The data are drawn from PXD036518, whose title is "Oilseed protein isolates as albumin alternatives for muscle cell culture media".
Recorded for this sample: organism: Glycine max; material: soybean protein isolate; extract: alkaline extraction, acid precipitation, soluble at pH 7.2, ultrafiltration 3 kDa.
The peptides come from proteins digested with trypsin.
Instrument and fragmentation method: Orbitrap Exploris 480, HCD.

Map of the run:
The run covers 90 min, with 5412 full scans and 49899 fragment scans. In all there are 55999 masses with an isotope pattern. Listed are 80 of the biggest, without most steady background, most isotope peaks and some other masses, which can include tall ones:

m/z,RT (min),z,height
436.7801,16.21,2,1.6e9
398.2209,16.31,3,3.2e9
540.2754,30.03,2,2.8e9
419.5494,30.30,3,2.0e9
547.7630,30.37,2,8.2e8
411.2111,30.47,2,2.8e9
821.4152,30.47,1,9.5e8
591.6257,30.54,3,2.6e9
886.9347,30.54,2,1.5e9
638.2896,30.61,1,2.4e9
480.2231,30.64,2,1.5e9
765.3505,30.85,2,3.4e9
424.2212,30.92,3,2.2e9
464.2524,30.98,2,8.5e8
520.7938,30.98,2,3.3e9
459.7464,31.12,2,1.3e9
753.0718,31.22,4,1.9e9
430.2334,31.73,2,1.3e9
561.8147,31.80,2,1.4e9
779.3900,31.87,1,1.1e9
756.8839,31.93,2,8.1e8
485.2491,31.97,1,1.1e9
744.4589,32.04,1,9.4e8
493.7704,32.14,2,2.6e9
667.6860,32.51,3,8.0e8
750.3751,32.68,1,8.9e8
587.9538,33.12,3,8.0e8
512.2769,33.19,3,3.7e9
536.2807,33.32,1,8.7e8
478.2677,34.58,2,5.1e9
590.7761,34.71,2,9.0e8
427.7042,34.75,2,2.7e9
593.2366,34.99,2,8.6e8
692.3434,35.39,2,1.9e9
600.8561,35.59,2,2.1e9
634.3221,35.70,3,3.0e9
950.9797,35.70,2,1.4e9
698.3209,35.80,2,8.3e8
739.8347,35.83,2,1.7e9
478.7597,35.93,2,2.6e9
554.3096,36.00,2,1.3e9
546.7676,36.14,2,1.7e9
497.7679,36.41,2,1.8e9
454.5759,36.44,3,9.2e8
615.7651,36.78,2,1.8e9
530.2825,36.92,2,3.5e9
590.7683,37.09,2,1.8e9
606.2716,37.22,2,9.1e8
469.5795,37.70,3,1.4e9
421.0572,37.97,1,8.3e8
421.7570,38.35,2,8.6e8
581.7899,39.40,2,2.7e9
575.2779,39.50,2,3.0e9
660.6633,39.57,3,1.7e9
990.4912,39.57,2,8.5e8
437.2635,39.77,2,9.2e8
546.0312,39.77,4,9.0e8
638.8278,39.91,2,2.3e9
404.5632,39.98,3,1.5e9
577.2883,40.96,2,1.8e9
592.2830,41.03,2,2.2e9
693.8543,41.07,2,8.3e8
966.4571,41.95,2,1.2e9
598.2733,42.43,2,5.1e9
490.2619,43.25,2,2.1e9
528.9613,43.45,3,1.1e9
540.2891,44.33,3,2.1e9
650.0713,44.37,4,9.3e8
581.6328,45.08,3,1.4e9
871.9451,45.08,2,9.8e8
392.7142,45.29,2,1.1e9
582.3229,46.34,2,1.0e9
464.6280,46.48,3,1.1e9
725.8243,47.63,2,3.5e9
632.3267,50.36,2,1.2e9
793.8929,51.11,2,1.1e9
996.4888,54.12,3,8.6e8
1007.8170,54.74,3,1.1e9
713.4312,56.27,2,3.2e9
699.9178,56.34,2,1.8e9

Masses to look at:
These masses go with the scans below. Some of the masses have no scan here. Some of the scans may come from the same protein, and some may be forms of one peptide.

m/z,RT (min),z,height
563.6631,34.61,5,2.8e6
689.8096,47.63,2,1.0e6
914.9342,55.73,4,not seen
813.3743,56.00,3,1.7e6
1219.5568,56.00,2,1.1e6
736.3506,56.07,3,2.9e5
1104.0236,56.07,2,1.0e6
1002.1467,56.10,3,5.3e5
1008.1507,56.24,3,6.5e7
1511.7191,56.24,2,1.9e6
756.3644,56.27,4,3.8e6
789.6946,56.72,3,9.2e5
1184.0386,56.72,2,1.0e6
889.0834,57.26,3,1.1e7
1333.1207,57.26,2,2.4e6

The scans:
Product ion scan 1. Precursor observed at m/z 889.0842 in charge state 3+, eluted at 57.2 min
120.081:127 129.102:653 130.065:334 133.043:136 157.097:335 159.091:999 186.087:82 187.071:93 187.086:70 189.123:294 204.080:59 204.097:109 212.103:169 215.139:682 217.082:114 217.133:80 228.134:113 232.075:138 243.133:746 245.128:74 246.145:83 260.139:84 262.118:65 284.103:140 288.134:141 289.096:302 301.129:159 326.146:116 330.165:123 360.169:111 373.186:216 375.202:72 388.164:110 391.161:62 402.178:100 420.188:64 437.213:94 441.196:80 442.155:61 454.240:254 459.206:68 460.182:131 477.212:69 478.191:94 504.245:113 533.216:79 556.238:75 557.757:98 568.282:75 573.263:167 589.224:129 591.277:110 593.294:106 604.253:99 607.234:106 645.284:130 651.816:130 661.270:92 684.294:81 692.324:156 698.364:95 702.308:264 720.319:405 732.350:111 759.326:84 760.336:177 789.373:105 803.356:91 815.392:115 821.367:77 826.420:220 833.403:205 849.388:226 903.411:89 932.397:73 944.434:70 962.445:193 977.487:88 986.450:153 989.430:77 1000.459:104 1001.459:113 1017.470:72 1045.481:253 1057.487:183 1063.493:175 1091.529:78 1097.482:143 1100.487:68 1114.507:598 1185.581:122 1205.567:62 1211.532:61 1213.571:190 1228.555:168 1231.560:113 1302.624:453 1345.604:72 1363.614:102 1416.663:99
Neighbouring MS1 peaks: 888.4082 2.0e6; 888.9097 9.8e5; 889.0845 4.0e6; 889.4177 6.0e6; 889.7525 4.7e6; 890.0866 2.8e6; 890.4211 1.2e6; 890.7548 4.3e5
Peptide matches:
- IESEGGFIETWNPNNKPFQC[+57.0215]AGVA (99%)
Assignments: immonium W (159.091), b2 (243.133), a2 (215.139), internal-GV-CO (129.102), y12 (1302.624), b7 (720.319), internal-GV (157.097), internal-QC[+57.0215] (289.096), y2 (189.123), b7-H2O (702.308), internal-PNNK (454.240), b10-H2O (1045.481), y8 (849.388), internal-PFQ (373.186), b8 (833.403), b9 (962.445), b10 (1063.493), internal-NP (212.103), internal-WN (301.129), a7 (692.324), internal-TW (288.134), internal-C[+57.0215]A (232.075), immonium C(cam) (133.043), y12++ (651.816), immonium F (120.081), b3 (330.165), internal-NPN (326.146), b8-H2O (815.392), internal-ES (217.082), y3-H2O (228.134), b11-H2O (1231.560), internal-C[+57.0215]AGV (388.164), b12 (1363.614), internal-TWN (402.178), y13 (1416.663), internal-PFQC[+57.0215]A (604.253), internal-PNNKPF (698.364), internal-EG (187.071), y9 (977.487), internal-TW-CO (260.139), y3 (246.145), internal-PF-CO (217.133), b4-H2O (441.196), internal-PFQC[+57.0215] (533.216), y10 (1091.529), internal-PF (245.128), b12-H2O (1345.604), internal-GGFI (375.202), b9-H2O (944.434), y5 (477.212), b4 (459.206), internal-GGF (262.118), y11 (1205.567), internal-EGGF (391.161), internal-C[+57.0215]A-CO (204.080)

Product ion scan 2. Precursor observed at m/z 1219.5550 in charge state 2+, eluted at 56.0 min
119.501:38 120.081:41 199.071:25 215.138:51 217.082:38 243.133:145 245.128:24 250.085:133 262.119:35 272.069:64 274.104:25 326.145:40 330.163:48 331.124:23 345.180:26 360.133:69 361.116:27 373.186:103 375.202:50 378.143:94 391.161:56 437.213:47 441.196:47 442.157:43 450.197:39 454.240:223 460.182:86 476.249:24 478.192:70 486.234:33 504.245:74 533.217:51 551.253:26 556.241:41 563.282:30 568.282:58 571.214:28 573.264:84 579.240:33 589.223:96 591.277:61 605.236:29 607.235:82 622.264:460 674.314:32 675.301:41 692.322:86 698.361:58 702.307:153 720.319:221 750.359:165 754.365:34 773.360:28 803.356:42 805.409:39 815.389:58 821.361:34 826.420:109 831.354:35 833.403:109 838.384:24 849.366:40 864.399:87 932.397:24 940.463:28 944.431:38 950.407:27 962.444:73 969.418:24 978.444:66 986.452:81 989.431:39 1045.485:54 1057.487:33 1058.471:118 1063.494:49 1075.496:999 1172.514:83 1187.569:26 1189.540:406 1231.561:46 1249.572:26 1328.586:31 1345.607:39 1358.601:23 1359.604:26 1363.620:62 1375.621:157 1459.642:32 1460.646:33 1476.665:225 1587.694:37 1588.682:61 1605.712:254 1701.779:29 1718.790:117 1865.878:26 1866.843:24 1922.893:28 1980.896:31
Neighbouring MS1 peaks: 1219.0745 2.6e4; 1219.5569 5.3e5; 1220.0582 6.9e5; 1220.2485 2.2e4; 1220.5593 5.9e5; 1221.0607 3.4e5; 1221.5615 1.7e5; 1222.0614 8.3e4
Relative to scan 1, the neutral mass is about 227.14 Da lighter. Shared peaks include scan 1's b2, b3, b7, b8, b9, b10 and b12. Shifted by that mass: that scan's y8 to 622.264 (y5 here), y9 to 750.359 (y6 here), y10 to 864.399 (y7 here), y11 to 978.444 (y8 here), y12 to 1075.496 (y9 here).
Peptide matches:
- IESEGGFIETWNPNNKPFQC[+57.0215]A (99%)
Assignments: y9 (1075.496), y5 (622.264), y10 (1189.540), y13 (1605.712), y12 (1476.665), internal-PNNK (454.240), b7 (720.319), y6 (750.359), y11 (1375.621), b7-H2O (702.307), b2 (243.133), y2 (250.085), y9-NH3 (1058.471), y14 (1718.790), b8 (833.403), internal-PFQ (373.186), y3 (378.143), y7 (864.399), a7 (692.322), y10-NH3 (1172.514), b9 (962.444), y3-H2O (360.133), y8 (978.444), b12 (1363.620), y13-NH3 (1588.682), internal-PNNKPF (698.361), b8-H2O (815.389), internal-EGGF (391.161), b10-H2O (1045.485), a2 (215.138), internal-PFQC[+57.0215] (533.217), internal-GGFI (375.202), b10 (1063.494), b3 (330.163), b4-H2O (441.196), b11-H2O (1231.561), y13++ (803.356), immonium F (120.081), internal-NPN (326.145), b12-H2O (1345.607), a8 (805.409), b9-H2O (944.431), internal-ES (217.082), y13-H2O (1587.694), internal-GGF (262.119), y12-NH3 M+1 (1460.646), y12-NH3 (1459.642), y14-NH3 (1701.779), y5-NH3 (605.236), y16 (1922.893), y3-NH3 (361.116), b11 (1249.572), y11-NH3 M+1 (1359.604), internal-ES-H2O (199.071), internal-SEG (274.104), internal-PF (245.128), y11-NH3 (1358.601), internal-SEGG (331.124)

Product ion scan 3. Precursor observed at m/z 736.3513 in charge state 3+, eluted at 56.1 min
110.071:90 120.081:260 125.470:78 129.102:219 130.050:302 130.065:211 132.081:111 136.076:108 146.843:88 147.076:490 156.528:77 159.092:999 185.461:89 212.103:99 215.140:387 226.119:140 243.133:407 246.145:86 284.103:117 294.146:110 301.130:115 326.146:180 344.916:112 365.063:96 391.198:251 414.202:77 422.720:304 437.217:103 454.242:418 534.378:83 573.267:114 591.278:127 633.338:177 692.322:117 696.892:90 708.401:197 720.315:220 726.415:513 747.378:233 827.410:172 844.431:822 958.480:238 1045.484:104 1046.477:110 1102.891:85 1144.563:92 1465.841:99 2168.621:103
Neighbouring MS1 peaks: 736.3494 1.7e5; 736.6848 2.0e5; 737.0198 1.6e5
Relative to scan 2, this peptide measures about 231.06 Da lighter. Recurring here: that scan's b2 and b7. Shifted by that mass: that scan's y3 to 147.076 (y1 here), y5 to 391.198 (y3 here), y7 to 633.338 (y5 here), y8 to 747.378 (y6 here), y9 to 844.431 (y7 here).
Peptide matches:
- IESEGGFIETWNPNNKPFQ (99%)
Assignments: immonium W (159.092), y7 (844.431), y1 (147.076), internal-PNNK (454.242), b2 (243.133), a2 (215.140), y7++ (422.720), y1-NH3 (130.050), immonium F (120.081), y3 (391.198), y8 (958.480), y6 (747.378), b7 (720.315), internal-NPN (326.146), y5 (633.338), y7-NH3 (827.410), a7 (692.322), internal-WN (301.130), y2 (294.146), b10-H2O (1045.484), internal-NP (212.103), y9 (1144.563), y7-NH3++ (414.202)

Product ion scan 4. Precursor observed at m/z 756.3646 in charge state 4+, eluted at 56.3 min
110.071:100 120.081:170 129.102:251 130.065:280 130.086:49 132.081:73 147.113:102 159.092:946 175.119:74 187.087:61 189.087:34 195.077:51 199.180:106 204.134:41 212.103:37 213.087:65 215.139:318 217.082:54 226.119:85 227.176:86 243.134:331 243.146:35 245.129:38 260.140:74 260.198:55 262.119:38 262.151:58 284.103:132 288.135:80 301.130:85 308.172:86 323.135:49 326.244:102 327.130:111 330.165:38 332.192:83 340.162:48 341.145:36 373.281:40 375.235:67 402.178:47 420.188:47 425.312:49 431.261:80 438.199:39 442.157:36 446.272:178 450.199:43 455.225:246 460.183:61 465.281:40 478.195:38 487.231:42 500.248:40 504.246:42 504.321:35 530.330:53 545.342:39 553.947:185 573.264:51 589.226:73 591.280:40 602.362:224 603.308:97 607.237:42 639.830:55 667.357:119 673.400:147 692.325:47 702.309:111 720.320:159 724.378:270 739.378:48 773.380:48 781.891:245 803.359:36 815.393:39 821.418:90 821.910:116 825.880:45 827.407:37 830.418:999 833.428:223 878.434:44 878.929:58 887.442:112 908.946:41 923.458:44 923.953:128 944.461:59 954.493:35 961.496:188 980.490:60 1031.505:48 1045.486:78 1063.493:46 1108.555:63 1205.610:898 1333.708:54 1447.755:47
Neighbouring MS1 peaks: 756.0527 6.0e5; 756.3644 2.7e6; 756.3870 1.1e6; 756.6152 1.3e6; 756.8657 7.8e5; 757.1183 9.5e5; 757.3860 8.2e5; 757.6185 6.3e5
Compared with scan 1, this peptide measures about 357.20 Da heavier. Shared peaks include that scan's b2, b3, b7 and b10. Shifted by that mass, divided by the ion's charge: scan 1's y12++ to 830.418 (y15++ here).
Peptide matches:
- IESEGGFIETWNPN[+0.9840]NKPFQC[+57.0215]AGVALSR (95%)
Assignments: y15++ (830.418), immonium W (159.092), y11 (1205.610), b2 (243.134), a2 (215.139), y13++ (724.378), internal-PN[+0.9840]NK (455.225), y14++ (781.891), y6 (602.362), y8 (833.428), y9 (961.496), y15+++ (553.947), y4 (446.272), immonium F (120.081), b7 (720.320), y7 (673.400), y12++ (667.357), y15-NH3++ (821.910), y16++ (887.442), b7-H2O (702.309), internal-NPN[+0.9840] (327.130), y11++ (603.308), y15-H2O++ (821.418), internal-WN (301.130), internal-TW (288.135), b10-H2O (1045.486), y1 (175.119), internal-TW-CO (260.140), y3 (375.235), internal-PN[+0.9840] (213.087), y10 (1108.555), y9-NH3 (944.461), y16-NH3++ (878.929), y2 (262.151), y12 (1333.708), internal-ES (217.082), y14-NH3++ (773.380), y13 (1447.755), a7 (692.325), internal-TWN (402.178), b10 (1063.493), y16-H2O++ (878.434), y5 (545.342), b8-H2O (815.393), internal-GGF (262.119), internal-PF (245.129), b3 (330.165), internal-NP (212.103), internal-NK (243.146), internal-ES-CO (189.087)

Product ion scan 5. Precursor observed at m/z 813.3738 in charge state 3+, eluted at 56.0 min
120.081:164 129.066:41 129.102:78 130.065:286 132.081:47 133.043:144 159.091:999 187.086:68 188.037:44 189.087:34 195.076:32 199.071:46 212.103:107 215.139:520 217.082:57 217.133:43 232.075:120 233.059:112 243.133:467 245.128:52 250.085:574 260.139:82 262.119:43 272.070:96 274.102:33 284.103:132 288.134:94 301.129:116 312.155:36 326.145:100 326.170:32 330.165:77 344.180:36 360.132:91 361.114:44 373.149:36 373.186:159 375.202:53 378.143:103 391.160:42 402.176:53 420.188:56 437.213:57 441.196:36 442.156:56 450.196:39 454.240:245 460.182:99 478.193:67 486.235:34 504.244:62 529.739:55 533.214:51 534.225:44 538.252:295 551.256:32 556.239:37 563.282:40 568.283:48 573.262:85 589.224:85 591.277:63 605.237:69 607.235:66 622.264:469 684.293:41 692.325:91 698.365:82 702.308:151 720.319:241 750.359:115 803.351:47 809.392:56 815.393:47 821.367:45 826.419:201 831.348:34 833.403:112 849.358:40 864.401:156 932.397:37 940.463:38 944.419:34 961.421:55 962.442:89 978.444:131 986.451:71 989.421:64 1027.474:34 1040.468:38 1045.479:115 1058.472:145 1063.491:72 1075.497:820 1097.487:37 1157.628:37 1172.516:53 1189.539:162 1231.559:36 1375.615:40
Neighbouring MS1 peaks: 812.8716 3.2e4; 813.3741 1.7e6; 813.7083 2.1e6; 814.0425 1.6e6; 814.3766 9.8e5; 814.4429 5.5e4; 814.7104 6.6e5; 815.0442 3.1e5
Same neutral mass as scan 2, at another charge and at about the same time. The peaks in common include that scan's y5, y6, y7, y8, y9, y10, y11 and y13++.
Peptide matches:
- IESEGGFIETWNPNNKPFQC[+57.0215]A (99%)
Assignments: immonium W (159.091), y9 (1075.497), y2 (250.085), a2 (215.139), y5 (622.264), b2 (243.133), y9++ (538.252), internal-PNNK (454.240), b7 (720.319), immonium F (120.081), y10 (1189.539), internal-PFQ (373.186), y7 (864.401), b7-H2O (702.308), y9-NH3 (1058.472), immonium C(cam) (133.043), y8 (978.444), y2-H2O (232.075), internal-WN (301.129), b10-H2O (1045.479), y6 (750.359), b8 (833.403), internal-NP (212.103), y3 (378.143), internal-NPN (326.145), internal-TW (288.134), y3-H2O (360.132), a7 (692.325), b9 (962.442), internal-PNNKPF (698.365), internal-TW-CO (260.139), b3 (330.165), b10 (1063.491), y5-NH3 (605.237), internal-ES (217.082), y9-NH3++ (529.739), y8-NH3 (961.421), internal-TWN (402.176), internal-GGFI (375.202), y10-NH3 (1172.516), internal-PF (245.128), internal-PFQC[+57.0215] (533.214), b8-H2O (815.393), y13++ (803.351), internal-ES-H2O (199.071), y3-NH3 (361.114), internal-GGF (262.119), internal-PF-CO (217.133), internal-EGGF (391.160), y11 (1375.615), b3-H2O (312.155), b11-H2O (1231.559), b4-H2O (441.196), internal-IET (344.180), internal-ES-CO (189.087), internal-SEG (274.102), internal-IET-H2O (326.170)

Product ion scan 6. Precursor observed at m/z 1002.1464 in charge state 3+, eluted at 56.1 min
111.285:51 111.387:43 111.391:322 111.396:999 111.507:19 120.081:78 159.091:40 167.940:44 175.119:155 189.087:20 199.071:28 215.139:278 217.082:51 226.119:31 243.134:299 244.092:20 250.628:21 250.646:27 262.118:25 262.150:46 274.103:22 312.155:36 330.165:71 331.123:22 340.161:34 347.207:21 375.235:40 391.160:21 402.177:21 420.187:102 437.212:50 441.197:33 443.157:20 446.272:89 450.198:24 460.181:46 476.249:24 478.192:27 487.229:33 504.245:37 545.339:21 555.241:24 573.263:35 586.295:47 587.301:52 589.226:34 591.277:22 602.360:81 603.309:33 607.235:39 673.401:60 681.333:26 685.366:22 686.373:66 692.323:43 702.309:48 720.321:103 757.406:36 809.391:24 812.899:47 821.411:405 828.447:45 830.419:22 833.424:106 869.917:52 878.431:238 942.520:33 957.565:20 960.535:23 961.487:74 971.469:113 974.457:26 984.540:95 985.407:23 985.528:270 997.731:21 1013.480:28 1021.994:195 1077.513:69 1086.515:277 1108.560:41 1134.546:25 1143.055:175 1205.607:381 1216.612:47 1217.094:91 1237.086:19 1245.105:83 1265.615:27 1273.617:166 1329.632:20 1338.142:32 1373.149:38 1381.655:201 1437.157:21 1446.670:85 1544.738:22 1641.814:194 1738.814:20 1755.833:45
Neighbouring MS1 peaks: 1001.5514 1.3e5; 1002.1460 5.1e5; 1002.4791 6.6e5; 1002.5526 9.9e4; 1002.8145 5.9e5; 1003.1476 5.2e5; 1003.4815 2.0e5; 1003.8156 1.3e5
Peptide matches:
- IESEGGFIETWNPNN[-17.0265]KPFQC[+57.0215]AGVALSR (35%)
- IESEGGFIETWNPN[-17.0265]NKPFQC[+57.0215]AGVALSR (35%)
- none of these (30%)
These differ only in where the modification sits.
Assignments (first sequence): y15++ (821.411), y11 (1205.607), b2 (243.134), a2 (215.139), b19++ (1086.515), y16++ (878.431), y25++ (1381.655), y18++ (1021.994), y15 (1641.814), y20++ (1143.055), y23++ (1273.617), y1 (175.119), y17++ (971.469), y8 (833.424), b7 (720.321), y4 (446.272), y22++ (1245.105), y6 (602.360), immonium F (120.081), y9 (961.487), b3 (330.165), b19-H2O++ (1077.513), y7 (673.401), y16-NH3++ (869.917), internal-ES (217.082), internal-PNN[-17.0265]K (437.212), b7-H2O (702.309), y15-NH3++ (812.899), y2 (262.150), y16 (1755.833), a7 (692.323), y10 (1108.560), immonium W (159.091), y3 (375.235), y25-NH3++ (1373.149), b3-H2O (312.155), internal-NN[-17.0265]K (340.161), y11++ (603.309), b4-H2O (441.197), y24++ (1338.142), internal-N[-17.0265]K (226.119), internal-ES-H2O (199.071), b18-H2O++ (1013.480), internal-PNN[-17.0265]KPF (681.333), internal-GGF (262.118), y20-NH3++ (1134.546), b6-H2O (555.241), internal-SEGG (331.123), internal-SEG (274.103), y5 (545.339), y26-H2O++ (1437.157), internal-EGGF (391.160), internal-TWN (402.177), y24-NH3++ (1329.632), y16-NH3 (1738.814), internal-ES-CO (189.087), internal-EGG (244.092)

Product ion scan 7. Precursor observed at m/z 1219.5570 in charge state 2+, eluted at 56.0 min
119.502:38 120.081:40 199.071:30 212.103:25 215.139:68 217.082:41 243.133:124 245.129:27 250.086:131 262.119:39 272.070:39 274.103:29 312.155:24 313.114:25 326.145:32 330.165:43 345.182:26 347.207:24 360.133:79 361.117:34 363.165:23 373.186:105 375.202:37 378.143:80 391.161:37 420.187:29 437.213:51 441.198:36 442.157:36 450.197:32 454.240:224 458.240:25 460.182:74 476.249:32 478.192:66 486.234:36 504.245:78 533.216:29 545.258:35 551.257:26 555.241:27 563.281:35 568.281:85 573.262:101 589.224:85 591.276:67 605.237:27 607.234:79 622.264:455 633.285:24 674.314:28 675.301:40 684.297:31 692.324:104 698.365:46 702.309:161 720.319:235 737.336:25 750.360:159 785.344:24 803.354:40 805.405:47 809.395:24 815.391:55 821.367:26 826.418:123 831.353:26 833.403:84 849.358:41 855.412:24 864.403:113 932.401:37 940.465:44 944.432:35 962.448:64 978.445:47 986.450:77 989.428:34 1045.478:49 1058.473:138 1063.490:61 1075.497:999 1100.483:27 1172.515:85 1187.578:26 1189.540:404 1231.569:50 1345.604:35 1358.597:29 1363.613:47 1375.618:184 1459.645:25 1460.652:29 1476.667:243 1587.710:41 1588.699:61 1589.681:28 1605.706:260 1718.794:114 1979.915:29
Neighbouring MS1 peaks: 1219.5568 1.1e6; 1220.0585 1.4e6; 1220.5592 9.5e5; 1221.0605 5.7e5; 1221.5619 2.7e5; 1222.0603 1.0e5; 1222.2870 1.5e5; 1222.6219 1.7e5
Same neutral mass as scan 5, at another charge and at about the same time. Shared peaks include scan 5's y5, y6, y7, y8, y9, y10, y11 and y13++.
Peptide matches:
- IESEGGFIETWNPNNKPFQC[+57.0215]A (99%)
Assignments: y9 (1075.497), y5 (622.264), y10 (1189.540), y13 (1605.706), y12 (1476.667), b7 (720.319), internal-PNNK (454.240), y11 (1375.618), b7-H2O (702.309), y6 (750.360), y9-NH3 (1058.473), y2 (250.086), b2 (243.133), y14 (1718.794), y7 (864.403), internal-PFQ (373.186), a7 (692.324), y10-NH3 (1172.515), b8 (833.403), y3 (378.143), y3-H2O (360.133), a2 (215.139), b9 (962.448), b10 (1063.490), b8-H2O (815.391), b11-H2O (1231.569), b10-H2O (1045.478), b12 (1363.613), a8 (805.405), y8 (978.445), internal-PNNKPF (698.365), b3 (330.165), internal-ES (217.082), y13-H2O (1587.710), y13++ (803.354), immonium F (120.081), internal-GGF (262.119), internal-GGFI (375.202), internal-EGGF (391.161), b4-H2O (441.198), b9-H2O (944.432), b12-H2O (1345.604), y3-NH3 (361.117), internal-NPN (326.145), internal-ES-H2O (199.071), internal-PFQC[+57.0215] (533.216), y12-NH3 M+1 (1460.652), internal-SEG (274.103), y11-NH3 (1358.597), y17 (1979.915), internal-PF (245.129), y5-NH3 (605.237), b6-H2O (555.241), y12-NH3 (1459.645), internal-NP (212.103), b3-H2O (312.155)

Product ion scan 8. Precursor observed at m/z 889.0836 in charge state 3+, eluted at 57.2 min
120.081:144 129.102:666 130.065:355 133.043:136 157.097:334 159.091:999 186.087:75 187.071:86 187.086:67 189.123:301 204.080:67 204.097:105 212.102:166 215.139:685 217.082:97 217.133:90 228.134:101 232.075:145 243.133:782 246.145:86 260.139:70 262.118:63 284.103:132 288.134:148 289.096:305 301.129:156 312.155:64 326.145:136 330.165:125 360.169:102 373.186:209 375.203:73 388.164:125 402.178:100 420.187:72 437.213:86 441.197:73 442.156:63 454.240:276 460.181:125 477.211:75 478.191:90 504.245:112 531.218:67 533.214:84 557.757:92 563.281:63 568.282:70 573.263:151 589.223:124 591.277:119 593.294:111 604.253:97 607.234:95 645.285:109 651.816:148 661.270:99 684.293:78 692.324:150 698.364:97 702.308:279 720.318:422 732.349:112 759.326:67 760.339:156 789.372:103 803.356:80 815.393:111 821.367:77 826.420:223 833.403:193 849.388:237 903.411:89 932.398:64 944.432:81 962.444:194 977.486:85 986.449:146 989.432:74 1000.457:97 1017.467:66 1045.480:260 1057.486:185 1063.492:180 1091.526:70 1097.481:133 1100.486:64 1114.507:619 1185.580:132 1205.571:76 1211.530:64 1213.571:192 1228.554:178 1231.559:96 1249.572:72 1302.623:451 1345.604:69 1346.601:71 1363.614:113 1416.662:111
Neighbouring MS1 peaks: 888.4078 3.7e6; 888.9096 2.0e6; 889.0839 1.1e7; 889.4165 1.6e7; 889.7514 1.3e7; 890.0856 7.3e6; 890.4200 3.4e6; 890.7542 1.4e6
The same precursor as scan 1 and at about the same time. Shared peaks include scan 1's y5, y8, y9, y10, y11, y12, y12++ and y13.
Peptide matches:
- IESEGGFIETWNPNNKPFQC[+57.0215]AGVA (99%)
Assignments: immonium W (159.091), b2 (243.133), a2 (215.139), internal-GV-CO (129.102), y12 (1302.623), b7 (720.318), internal-GV (157.097), internal-QC[+57.0215] (289.096), y2 (189.123), b7-H2O (702.308), internal-PNNK (454.240), b10-H2O (1045.480), y8 (849.388), internal-PFQ (373.186), b9 (962.444), b8 (833.403), b10 (1063.492), internal-NP (212.102), internal-WN (301.129), a7 (692.324), internal-TW (288.134), y12++ (651.816), internal-C[+57.0215]A (232.075), immonium F (120.081), internal-NPN (326.145), immonium C(cam) (133.043), internal-C[+57.0215]AGV (388.164), b3 (330.165), b12 (1363.614), b8-H2O (815.393), y13 (1416.662), y3-H2O (228.134), internal-TWN (402.178), internal-PFQC[+57.0215]A (604.253), internal-PNNKPF (698.364), internal-ES (217.082), b11-H2O (1231.559), internal-EG (187.071), y3 (246.145), y9 (977.486), internal-PFQC[+57.0215] (533.214), b9-H2O (944.432), y11 (1205.571), y5 (477.211), b4-H2O (441.197), internal-GGFI (375.203), b11 (1249.572), b12-H2O M+1 (1346.601), y10 (1091.526), internal-TW-CO (260.139), b12-H2O (1345.604), internal-ETWN (531.218), internal-C[+57.0215]A-CO (204.080), b3-H2O (312.155), internal-GGF (262.118)

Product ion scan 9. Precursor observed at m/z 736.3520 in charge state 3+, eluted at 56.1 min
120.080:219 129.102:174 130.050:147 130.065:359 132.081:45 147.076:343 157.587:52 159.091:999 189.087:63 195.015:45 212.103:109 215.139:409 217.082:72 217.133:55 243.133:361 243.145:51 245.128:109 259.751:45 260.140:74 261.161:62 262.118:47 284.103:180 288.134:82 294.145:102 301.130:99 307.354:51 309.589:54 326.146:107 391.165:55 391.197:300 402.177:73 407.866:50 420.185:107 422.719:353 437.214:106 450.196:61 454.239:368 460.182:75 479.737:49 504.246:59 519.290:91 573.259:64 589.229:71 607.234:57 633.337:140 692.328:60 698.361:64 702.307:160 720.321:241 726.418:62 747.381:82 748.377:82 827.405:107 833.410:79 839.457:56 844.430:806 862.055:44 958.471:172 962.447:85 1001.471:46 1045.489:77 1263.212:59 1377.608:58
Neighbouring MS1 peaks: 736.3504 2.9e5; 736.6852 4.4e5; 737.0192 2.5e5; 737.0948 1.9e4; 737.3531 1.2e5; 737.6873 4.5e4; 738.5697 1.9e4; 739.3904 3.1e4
The same precursor as scan 3 and at about the same time. The peaks in common include that scan's y1, y2, y3, y5, y6, y7, y7++ and y8.
Peptide matches:
- IESEGGFIETWNPNNKPFQ (99%)
Assignments: immonium W (159.091), y7 (844.430), a2 (215.139), internal-PNNK (454.239), b2 (243.133), y7++ (422.719), y1 (147.076), y3 (391.197), b7 (720.321), immonium F (120.080), y8 (958.471), b7-H2O (702.307), y1-NH3 (130.050), y5 (633.337), internal-PF (245.128), internal-NP (212.103), y7-NH3 (827.405), internal-NPN (326.146), y2 (294.145), internal-WN (301.130), y4 (519.290), b9 (962.447), internal-TW (288.134), y6 (747.381), b8 (833.410), b10-H2O (1045.489), internal-TW-CO (260.140), internal-TWN (402.177), internal-ES (217.082), b6 (573.259), internal-PNNKPF (698.361), internal-ES-CO (189.087), internal-FI (261.161), a7 (692.328), internal-PF-CO (217.133), internal-NK (243.145), y8++ (479.737), internal-GGF (262.118)

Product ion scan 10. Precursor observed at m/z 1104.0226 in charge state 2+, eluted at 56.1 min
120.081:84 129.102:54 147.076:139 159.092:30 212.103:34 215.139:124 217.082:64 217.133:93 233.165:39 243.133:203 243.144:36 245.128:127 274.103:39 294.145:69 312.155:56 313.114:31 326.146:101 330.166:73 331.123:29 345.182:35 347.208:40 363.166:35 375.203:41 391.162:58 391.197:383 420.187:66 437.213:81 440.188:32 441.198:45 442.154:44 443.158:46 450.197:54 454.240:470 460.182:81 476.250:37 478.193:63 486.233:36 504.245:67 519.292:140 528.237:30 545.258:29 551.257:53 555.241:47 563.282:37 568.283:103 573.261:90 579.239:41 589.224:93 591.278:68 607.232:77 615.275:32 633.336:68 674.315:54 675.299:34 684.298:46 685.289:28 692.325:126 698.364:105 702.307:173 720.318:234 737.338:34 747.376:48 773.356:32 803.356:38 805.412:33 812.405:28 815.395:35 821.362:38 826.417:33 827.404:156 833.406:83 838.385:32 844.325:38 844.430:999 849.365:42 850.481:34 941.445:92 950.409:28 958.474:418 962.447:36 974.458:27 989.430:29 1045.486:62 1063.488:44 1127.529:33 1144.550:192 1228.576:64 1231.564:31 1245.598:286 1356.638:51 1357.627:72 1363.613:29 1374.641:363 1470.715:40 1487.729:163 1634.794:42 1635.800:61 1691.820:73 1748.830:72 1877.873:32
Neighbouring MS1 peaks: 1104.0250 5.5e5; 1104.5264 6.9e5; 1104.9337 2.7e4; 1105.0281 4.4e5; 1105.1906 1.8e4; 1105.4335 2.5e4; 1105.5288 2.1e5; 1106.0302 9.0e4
Same neutral mass as scan 3, in a different charge state and at about the same time. Shared peaks include scan 3's y1, y2, y3, y5, y6, y7, y8 and y9.
Peptide matches:
- IESEGGFIETWNPNNKPFQ (99%)
Assignments: y7 (844.430), internal-PNNK (454.240), y8 (958.474), y3 (391.197), y11 (1374.641), y10 (1245.598), b7 (720.318), b2 (243.133), y9 (1144.550), b7-H2O (702.307), y12 (1487.729), y7-NH3 (827.404), y4 (519.292), y1 (147.076), internal-PF (245.128), a7 (692.325), a2 (215.139), internal-PNNKPF (698.364), internal-NPN (326.146), internal-PF-CO (217.133), y8-NH3 (941.445), immonium F (120.081), b8 (833.406), y14 (1691.820), b3 (330.166), y15 (1748.830), y2 (294.145), y5 (633.336), internal-ES (217.082), y10-NH3 (1228.576), b10-H2O (1045.486), y13 M+1 (1635.800), internal-EGGF (391.162), b3-H2O (312.155), y11-H2O (1356.638), y6 (747.376), b6-H2O (555.241), b4-H2O (441.198), b10 (1063.488), y13 (1634.794), internal-GGFI (375.203), internal-SEG (274.103), b9 (962.447), internal-NK (243.144), b8-H2O (815.395), internal-NP (212.103), y9-NH3 (1127.529), a8 (805.412), internal-NPNN (440.188), y16 (1877.873), b11-H2O (1231.564), immonium W (159.092), b12 (1363.613), internal-SEGG (331.123)

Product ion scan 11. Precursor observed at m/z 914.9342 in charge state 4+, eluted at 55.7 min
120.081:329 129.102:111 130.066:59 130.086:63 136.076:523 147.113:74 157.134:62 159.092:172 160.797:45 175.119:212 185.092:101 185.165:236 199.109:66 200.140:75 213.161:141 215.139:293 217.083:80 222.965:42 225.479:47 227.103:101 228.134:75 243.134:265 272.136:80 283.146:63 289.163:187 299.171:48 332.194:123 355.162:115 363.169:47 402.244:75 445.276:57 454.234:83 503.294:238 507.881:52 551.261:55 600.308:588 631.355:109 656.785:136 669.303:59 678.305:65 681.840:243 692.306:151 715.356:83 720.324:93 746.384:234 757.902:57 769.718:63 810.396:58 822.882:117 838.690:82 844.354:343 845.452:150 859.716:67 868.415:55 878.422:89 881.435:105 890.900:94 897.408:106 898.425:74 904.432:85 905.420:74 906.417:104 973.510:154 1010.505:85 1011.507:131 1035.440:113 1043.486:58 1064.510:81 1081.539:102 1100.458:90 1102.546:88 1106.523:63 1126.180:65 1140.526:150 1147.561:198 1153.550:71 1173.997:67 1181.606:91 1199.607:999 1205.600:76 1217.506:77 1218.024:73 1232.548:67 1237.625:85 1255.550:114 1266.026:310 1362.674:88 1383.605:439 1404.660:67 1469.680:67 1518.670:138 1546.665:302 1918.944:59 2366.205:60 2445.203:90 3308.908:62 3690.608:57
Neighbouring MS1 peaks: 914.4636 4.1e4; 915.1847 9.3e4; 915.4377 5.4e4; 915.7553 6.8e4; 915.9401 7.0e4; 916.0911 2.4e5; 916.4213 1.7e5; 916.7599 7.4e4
Peptide matches:
- IESEGGFIETWNPNNKPFQC[+57.0215]AGVALSRC[+47.9847]TLNR (40%)
- none of these (60%)
Assignments: immonium F (120.081), a2 (215.139), b2 (243.134), y4 (503.294), y1 (175.119), y20++ (1147.561), y2 (289.163), immonium W (159.092), y7 (897.408), y9 (1081.539), b7 (720.324), y11 (1237.625), y8 (1010.505), y9-NH3 (1064.510), y2-NH3 (272.136), internal-AGV (228.134), y3 (402.244), y6 (810.396), internal-AGVA (299.171)

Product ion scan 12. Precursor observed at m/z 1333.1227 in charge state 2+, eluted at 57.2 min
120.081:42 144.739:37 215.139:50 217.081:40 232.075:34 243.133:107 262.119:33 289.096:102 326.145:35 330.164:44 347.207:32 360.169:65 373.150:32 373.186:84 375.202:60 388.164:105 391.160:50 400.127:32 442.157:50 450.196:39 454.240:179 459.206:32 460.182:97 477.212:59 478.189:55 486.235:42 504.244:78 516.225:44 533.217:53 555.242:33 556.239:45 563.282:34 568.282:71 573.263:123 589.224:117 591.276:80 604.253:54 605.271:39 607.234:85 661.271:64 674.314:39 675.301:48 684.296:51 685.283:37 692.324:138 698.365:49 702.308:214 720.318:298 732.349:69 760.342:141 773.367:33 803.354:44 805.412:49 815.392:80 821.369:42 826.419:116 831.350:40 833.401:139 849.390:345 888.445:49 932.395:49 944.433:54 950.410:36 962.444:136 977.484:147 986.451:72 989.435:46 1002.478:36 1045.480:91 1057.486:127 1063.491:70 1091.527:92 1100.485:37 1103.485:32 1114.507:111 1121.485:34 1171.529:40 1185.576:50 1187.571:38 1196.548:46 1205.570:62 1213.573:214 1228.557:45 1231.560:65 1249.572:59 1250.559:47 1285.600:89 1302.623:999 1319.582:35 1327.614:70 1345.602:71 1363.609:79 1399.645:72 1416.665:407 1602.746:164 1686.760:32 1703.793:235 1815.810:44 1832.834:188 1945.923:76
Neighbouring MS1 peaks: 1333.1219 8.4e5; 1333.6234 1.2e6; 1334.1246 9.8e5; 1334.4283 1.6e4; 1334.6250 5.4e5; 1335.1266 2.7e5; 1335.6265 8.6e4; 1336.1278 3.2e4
Same neutral mass as scan 1, at another charge and at about the same time. Recurring here: that scan's b12, y5, y8, y9, y10, y11, y12 and y13.
Peptide matches:
- IESEGGFIETWNPNNKPFQC[+57.0215]AGVA (99%)
Assignments: y12 (1302.623), y13 (1416.665), y8 (849.390), b7 (720.318), y15 (1703.793), b7-H2O (702.308), y16 (1832.834), internal-PNNK (454.240), y14 (1602.746), y9 (977.484), b8 (833.401), a7 (692.324), b9 (962.444), b2 (243.133), internal-C[+57.0215]AGV (388.164), internal-QC[+57.0215] (289.096), y10 (1091.527), b10-H2O (1045.480), y12-NH3 (1285.600), internal-PFQ (373.186), b8-H2O (815.392), b12 (1363.609), y17 (1945.923), y13-NH3 (1399.645), b12-H2O (1345.602), b10 (1063.491), b11-H2O (1231.560), internal-PFQC[+57.0215]AG (661.271), y11 (1205.570), internal-GGFI (375.202), b11 (1249.572), y5 (477.212), internal-PFQC[+57.0215]A (604.253), b9-H2O (944.433), internal-PFQC[+57.0215] (533.217), internal-EGGF (391.160), a2 (215.139), a8 (805.412), internal-PNNKPF (698.365), b3 (330.164), b5 (516.225), y16-NH3 (1815.810), immonium F (120.081), internal-ES (217.081), y6 (605.271), internal-NPN (326.145), internal-C[+57.0215]A (232.075), internal-GGF (262.119), b6-H2O (555.242), y15-NH3 (1686.760), b4 (459.206)

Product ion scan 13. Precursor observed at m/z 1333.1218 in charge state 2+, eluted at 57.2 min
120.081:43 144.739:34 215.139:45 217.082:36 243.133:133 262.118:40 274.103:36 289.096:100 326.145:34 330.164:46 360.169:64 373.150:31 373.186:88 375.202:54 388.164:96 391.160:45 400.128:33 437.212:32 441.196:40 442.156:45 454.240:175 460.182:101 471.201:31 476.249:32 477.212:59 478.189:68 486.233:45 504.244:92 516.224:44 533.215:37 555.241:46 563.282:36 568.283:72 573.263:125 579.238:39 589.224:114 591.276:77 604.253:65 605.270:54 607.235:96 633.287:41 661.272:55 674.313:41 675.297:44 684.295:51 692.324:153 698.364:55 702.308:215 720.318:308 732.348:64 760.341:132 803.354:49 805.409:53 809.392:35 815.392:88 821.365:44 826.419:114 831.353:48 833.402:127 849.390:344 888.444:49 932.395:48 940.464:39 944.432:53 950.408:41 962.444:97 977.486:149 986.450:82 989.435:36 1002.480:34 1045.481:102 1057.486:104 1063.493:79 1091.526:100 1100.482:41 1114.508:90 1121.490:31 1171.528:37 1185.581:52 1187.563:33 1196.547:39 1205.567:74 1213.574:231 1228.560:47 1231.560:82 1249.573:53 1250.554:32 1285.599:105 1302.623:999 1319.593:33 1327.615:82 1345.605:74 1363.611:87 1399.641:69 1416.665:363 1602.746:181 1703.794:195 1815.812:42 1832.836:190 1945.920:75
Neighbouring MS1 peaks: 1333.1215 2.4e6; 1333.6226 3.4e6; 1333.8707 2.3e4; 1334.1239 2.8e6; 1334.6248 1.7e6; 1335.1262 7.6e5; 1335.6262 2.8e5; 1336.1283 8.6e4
Same neutral mass as scan 8, in a different charge state and at about the same time. Recurring here: that scan's b12, y5, y8, y9, y10, y11, y12 and y13.
Peptide matches:
- IESEGGFIETWNPNNKPFQC[+57.0215]AGVA (99%)
Assignments: y12 (1302.623), y13 (1416.665), y8 (849.390), b7 (720.318), b7-H2O (702.308), y15 (1703.794), y16 (1832.836), y14 (1602.746), internal-PNNK (454.240), a7 (692.324), y9 (977.486), b2 (243.133), b8 (833.402), y12-NH3 (1285.599), b10-H2O (1045.481), y10 (1091.526), internal-QC[+57.0215] (289.096), b9 (962.444), internal-C[+57.0215]AGV (388.164), b8-H2O (815.392), internal-PFQ (373.186), b12 (1363.611), b11-H2O (1231.560), b10 (1063.493), y17 (1945.920), b12-H2O (1345.605), y11 (1205.567), y13-NH3 (1399.641), internal-PFQC[+57.0215]A (604.253), y5 (477.212), internal-PNNKPF (698.364), internal-PFQC[+57.0215]AG (661.272), internal-GGFI (375.202), y6 (605.270), b9-H2O (944.432), b11 (1249.573), a8 (805.409), b3 (330.164), b6-H2O (555.241), a2 (215.139), internal-EGGF (391.160), b5 (516.224), immonium F (120.081), y16-NH3 (1815.812), internal-GGF (262.118), b4-H2O (441.196), internal-PFQC[+57.0215] (533.215), internal-ES (217.082), internal-SEG (274.103), internal-NPN (326.145)

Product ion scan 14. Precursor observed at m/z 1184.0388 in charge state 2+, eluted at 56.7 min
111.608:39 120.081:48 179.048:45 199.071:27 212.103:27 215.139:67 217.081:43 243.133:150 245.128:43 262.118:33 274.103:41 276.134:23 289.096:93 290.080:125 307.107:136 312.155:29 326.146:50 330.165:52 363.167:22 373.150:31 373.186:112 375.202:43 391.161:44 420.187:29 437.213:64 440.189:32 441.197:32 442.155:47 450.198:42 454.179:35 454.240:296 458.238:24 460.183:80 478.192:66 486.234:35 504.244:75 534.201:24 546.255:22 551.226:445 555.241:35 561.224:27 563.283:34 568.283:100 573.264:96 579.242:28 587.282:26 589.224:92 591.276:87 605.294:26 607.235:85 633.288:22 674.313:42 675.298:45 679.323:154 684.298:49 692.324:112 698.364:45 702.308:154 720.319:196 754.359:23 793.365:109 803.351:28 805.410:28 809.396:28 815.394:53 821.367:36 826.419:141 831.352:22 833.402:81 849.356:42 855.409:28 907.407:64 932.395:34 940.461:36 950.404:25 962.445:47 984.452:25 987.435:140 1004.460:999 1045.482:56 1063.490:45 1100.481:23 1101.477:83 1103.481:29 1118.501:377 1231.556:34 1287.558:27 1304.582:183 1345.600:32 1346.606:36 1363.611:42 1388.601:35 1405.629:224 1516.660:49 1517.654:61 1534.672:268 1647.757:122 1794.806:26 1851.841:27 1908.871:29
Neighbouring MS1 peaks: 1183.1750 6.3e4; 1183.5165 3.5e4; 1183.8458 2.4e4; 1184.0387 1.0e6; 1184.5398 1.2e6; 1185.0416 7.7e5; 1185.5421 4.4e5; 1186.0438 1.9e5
Against scan 2, the neutral mass is about 71.03 Da lighter. The peaks in common include that scan's b2, b3, b7, b8, b9, b10 and b12. Moved by the same mass: scan 2's y2 to 179.048 (y1 here), y3 to 307.107 (y2 here), y5 to 551.226 (y4 here), y6 to 679.323 (y5 here), y7 to 793.365 (y6 here).
Peptide matches:
- IESEGGFIETWNPNNKPFQC[+57.0215] (99%)
Assignments: y8 (1004.460), y4 (551.226), y9 (1118.501), internal-PNNK (454.240), y12 (1534.672), y11 (1405.629), b7 (720.319), y10 (1304.582), b7-H2O (702.308), y5 (679.323), b2 (243.133), y8-NH3 (987.435), y2 (307.107), y2-NH3 (290.080), y13 (1647.757), a7 (692.324), internal-PFQ (373.186), y6 (793.365), y2-H2O (289.096), y9-NH3 (1101.477), b8 (833.402), a2 (215.139), y7 (907.407), y12-NH3 (1517.654), b10-H2O (1045.482), b8-H2O (815.394), b3 (330.165), internal-NPN (326.146), y12-H2O (1516.660), immonium F (120.081), b9 (962.445), b10 (1063.490), internal-PNNKPF (698.364), y1 (179.048), internal-EGGF (391.161), internal-PF (245.128), internal-ES (217.081), internal-GGFI (375.202), b12 (1363.611), internal-SEG (274.103), b12-H2O M+1 (1346.606), b6-H2O (555.241), y3 (454.179), y11-NH3 (1388.601), b11-H2O (1231.556), internal-GGF (262.118), b12-H2O (1345.600), b4-H2O (441.197), internal-NPNN (440.189), b3-H2O (312.155), y16 (1908.871), a8 (805.410), y10-NH3 (1287.558), internal-NP (212.103), y15 (1851.841), internal-ES-H2O (199.071), y4-NH3 (534.201), internal-FQ (276.134)

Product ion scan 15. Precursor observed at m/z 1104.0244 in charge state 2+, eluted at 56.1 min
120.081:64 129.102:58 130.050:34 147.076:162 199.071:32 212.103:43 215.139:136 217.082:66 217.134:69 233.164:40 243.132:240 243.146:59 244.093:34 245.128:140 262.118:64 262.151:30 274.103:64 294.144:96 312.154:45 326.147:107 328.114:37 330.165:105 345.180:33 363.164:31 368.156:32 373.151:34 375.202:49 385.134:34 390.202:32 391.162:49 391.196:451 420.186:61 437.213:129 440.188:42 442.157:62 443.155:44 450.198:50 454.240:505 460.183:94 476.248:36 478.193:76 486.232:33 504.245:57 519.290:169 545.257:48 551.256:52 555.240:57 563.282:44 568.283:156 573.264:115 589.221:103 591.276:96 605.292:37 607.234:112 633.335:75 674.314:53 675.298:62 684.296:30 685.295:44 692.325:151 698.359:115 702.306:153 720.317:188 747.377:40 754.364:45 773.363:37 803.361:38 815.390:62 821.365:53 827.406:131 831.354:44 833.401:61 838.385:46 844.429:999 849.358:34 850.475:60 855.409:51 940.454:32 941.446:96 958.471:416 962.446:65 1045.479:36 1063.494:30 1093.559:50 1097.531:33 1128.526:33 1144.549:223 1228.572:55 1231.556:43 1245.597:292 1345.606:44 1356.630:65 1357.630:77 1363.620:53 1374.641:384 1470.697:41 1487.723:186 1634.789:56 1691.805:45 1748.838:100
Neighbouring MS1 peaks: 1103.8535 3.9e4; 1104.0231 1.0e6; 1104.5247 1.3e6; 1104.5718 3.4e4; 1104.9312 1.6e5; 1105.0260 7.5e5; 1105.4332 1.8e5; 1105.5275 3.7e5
The same neutral mass as scan 9, in a different charge state and at about the same time. The peaks in common include scan 9's y1, y2, y3, y4, y5, y6, y7 and y8.
Peptide matches:
- IESEGGFIETWNPNNKPFQ (99%)
Assignments: y7 (844.429), internal-PNNK (454.240), y3 (391.196), y8 (958.471), y11 (1374.641), y10 (1245.597), b2 (243.132), y9 (1144.549), b7 (720.317), y12 (1487.723), y4 (519.290), y1 (147.076), b7-H2O (702.306), a7 (692.325), internal-PF (245.128), a2 (215.139), y7-NH3 (827.406), internal-PNNKPF (698.359), internal-NPN (326.147), b3 (330.165), y15 (1748.838), y8-NH3 (941.446), y2 (294.144), y11-H2O M+1 (1357.630), y5 (633.335), internal-PF-CO (217.134), internal-ES (217.082), b9 (962.446), y11-H2O (1356.630), internal-GGF (262.118), immonium F (120.081), internal-SEG (274.103), b8-H2O (815.390), b8 (833.401), internal-NK (243.146), b6-H2O (555.240), y13 (1634.789), y10-NH3 (1228.572), b12 (1363.620), internal-GGFI (375.202), internal-EGGF (391.162), b3-H2O (312.154), y14 (1691.805), b12-H2O (1345.606), internal-NP (212.103), b11-H2O (1231.556), internal-NPNN (440.188), y12-NH3 (1470.697), y6 (747.377), b10-H2O (1045.479), y1-NH3 (130.050), internal-EGG (244.093), internal-ES-H2O (199.071), internal-FIE (390.202), b10 (1063.494)

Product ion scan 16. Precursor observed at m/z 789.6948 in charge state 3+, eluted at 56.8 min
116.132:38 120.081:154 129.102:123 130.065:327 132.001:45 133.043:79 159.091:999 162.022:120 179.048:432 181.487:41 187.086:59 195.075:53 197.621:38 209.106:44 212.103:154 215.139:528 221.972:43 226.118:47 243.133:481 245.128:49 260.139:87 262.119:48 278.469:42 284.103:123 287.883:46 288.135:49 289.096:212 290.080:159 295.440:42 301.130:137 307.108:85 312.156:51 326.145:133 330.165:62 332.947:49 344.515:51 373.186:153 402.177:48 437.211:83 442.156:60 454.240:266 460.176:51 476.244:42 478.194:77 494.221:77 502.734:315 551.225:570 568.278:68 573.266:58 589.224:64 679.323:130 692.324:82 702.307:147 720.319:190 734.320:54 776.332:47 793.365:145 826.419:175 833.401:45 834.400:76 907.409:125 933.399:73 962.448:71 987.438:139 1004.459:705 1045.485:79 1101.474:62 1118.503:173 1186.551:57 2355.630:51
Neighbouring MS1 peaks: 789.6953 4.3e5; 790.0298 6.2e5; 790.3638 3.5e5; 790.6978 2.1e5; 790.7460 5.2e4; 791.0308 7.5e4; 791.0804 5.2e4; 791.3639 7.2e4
Same neutral mass as scan 14, in a different charge state and at about the same time. Recurring here: scan 14's y1, y2, y4, y5, y6, y7, y8 and y9.
Peptide matches:
- IESEGGFIETWNPNNKPFQC[+57.0215] (99%)
Assignments: immonium W (159.091), y8 (1004.459), y4 (551.225), a2 (215.139), b2 (243.133), y1 (179.048), y8++ (502.734), internal-PNNK (454.240), y2-H2O (289.096), b7 (720.319), y9 (1118.503), y2-NH3 (290.080), immonium F (120.081), internal-NP (212.103), internal-PFQ (373.186), b7-H2O (702.307), y6 (793.365), y8-NH3 (987.438), internal-WN (301.130), internal-NPN (326.145), y5 (679.323), y7 (907.409), internal-TW-CO (260.139), y2 (307.108), a7 (692.324), immonium C(cam) (133.043), b10-H2O (1045.485), y8-NH3++ (494.221), b9 (962.448), b3 (330.165), y9-NH3 (1101.474), b3-H2O (312.156), internal-PF (245.128), internal-TW (288.135), internal-GGF (262.119), internal-TWN (402.177), y6-NH3 (776.332), b8 (833.401)

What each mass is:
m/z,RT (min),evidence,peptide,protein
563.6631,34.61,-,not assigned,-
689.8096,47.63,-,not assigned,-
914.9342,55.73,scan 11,IESEGGFIETWNPNNKPFQC[+57.0215]AGVALSRC[+47.9847]TLNR (only a guess),"GY2 (or a close relative), if the peptide is right"
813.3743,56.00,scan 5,IESEGGFIETWNPNNKPFQC[+57.0215]A,GY2 (or a close relative)
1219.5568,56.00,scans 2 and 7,IESEGGFIETWNPNNKPFQC[+57.0215]A,GY2 (or a close relative)
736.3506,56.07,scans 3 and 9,IESEGGFIETWNPNNKPFQ,GY2 (or a close relative)
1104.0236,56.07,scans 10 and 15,IESEGGFIETWNPNNKPFQ,GY2 (or a close relative)
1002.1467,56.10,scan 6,IESEGGFIETWNPNN[-17.0265]KPFQC[+57.0215]AGVALSR (only a guess),"GY2 (or a close relative), if the peptide is right"
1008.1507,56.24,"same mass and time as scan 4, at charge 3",IESEGGFIETWNPN[+0.9840]NKPFQC[+57.0215]AGVALSR,GY2 (or a close relative)
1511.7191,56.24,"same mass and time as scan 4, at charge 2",IESEGGFIETWNPN[+0.9840]NKPFQC[+57.0215]AGVALSR,GY2 (or a close relative)
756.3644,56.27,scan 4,IESEGGFIETWNPN[+0.9840]NKPFQC[+57.0215]AGVALSR,GY2 (or a close relative)
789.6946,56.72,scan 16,IESEGGFIETWNPNNKPFQC[+57.0215],GY2 (or a close relative)
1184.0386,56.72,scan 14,IESEGGFIETWNPNNKPFQC[+57.0215],GY2 (or a close relative)
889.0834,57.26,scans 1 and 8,IESEGGFIETWNPNNKPFQC[+57.0215]AGVA,GY2 (or a close relative)
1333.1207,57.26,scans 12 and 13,IESEGGFIETWNPNNKPFQC[+57.0215]AGVA,GY2 (or a close relative)

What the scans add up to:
- Scans 1, 2, 3, 4, 5, 7, 8, 9, 10, 12, 13, 14, 15 and 16: 5 peptides of Glycinin G2 (GY2, P04405). These scans cover residues 42-68 of its 485 residues. Each could also come from a close relative. Scans 6 and 11 may belong here too.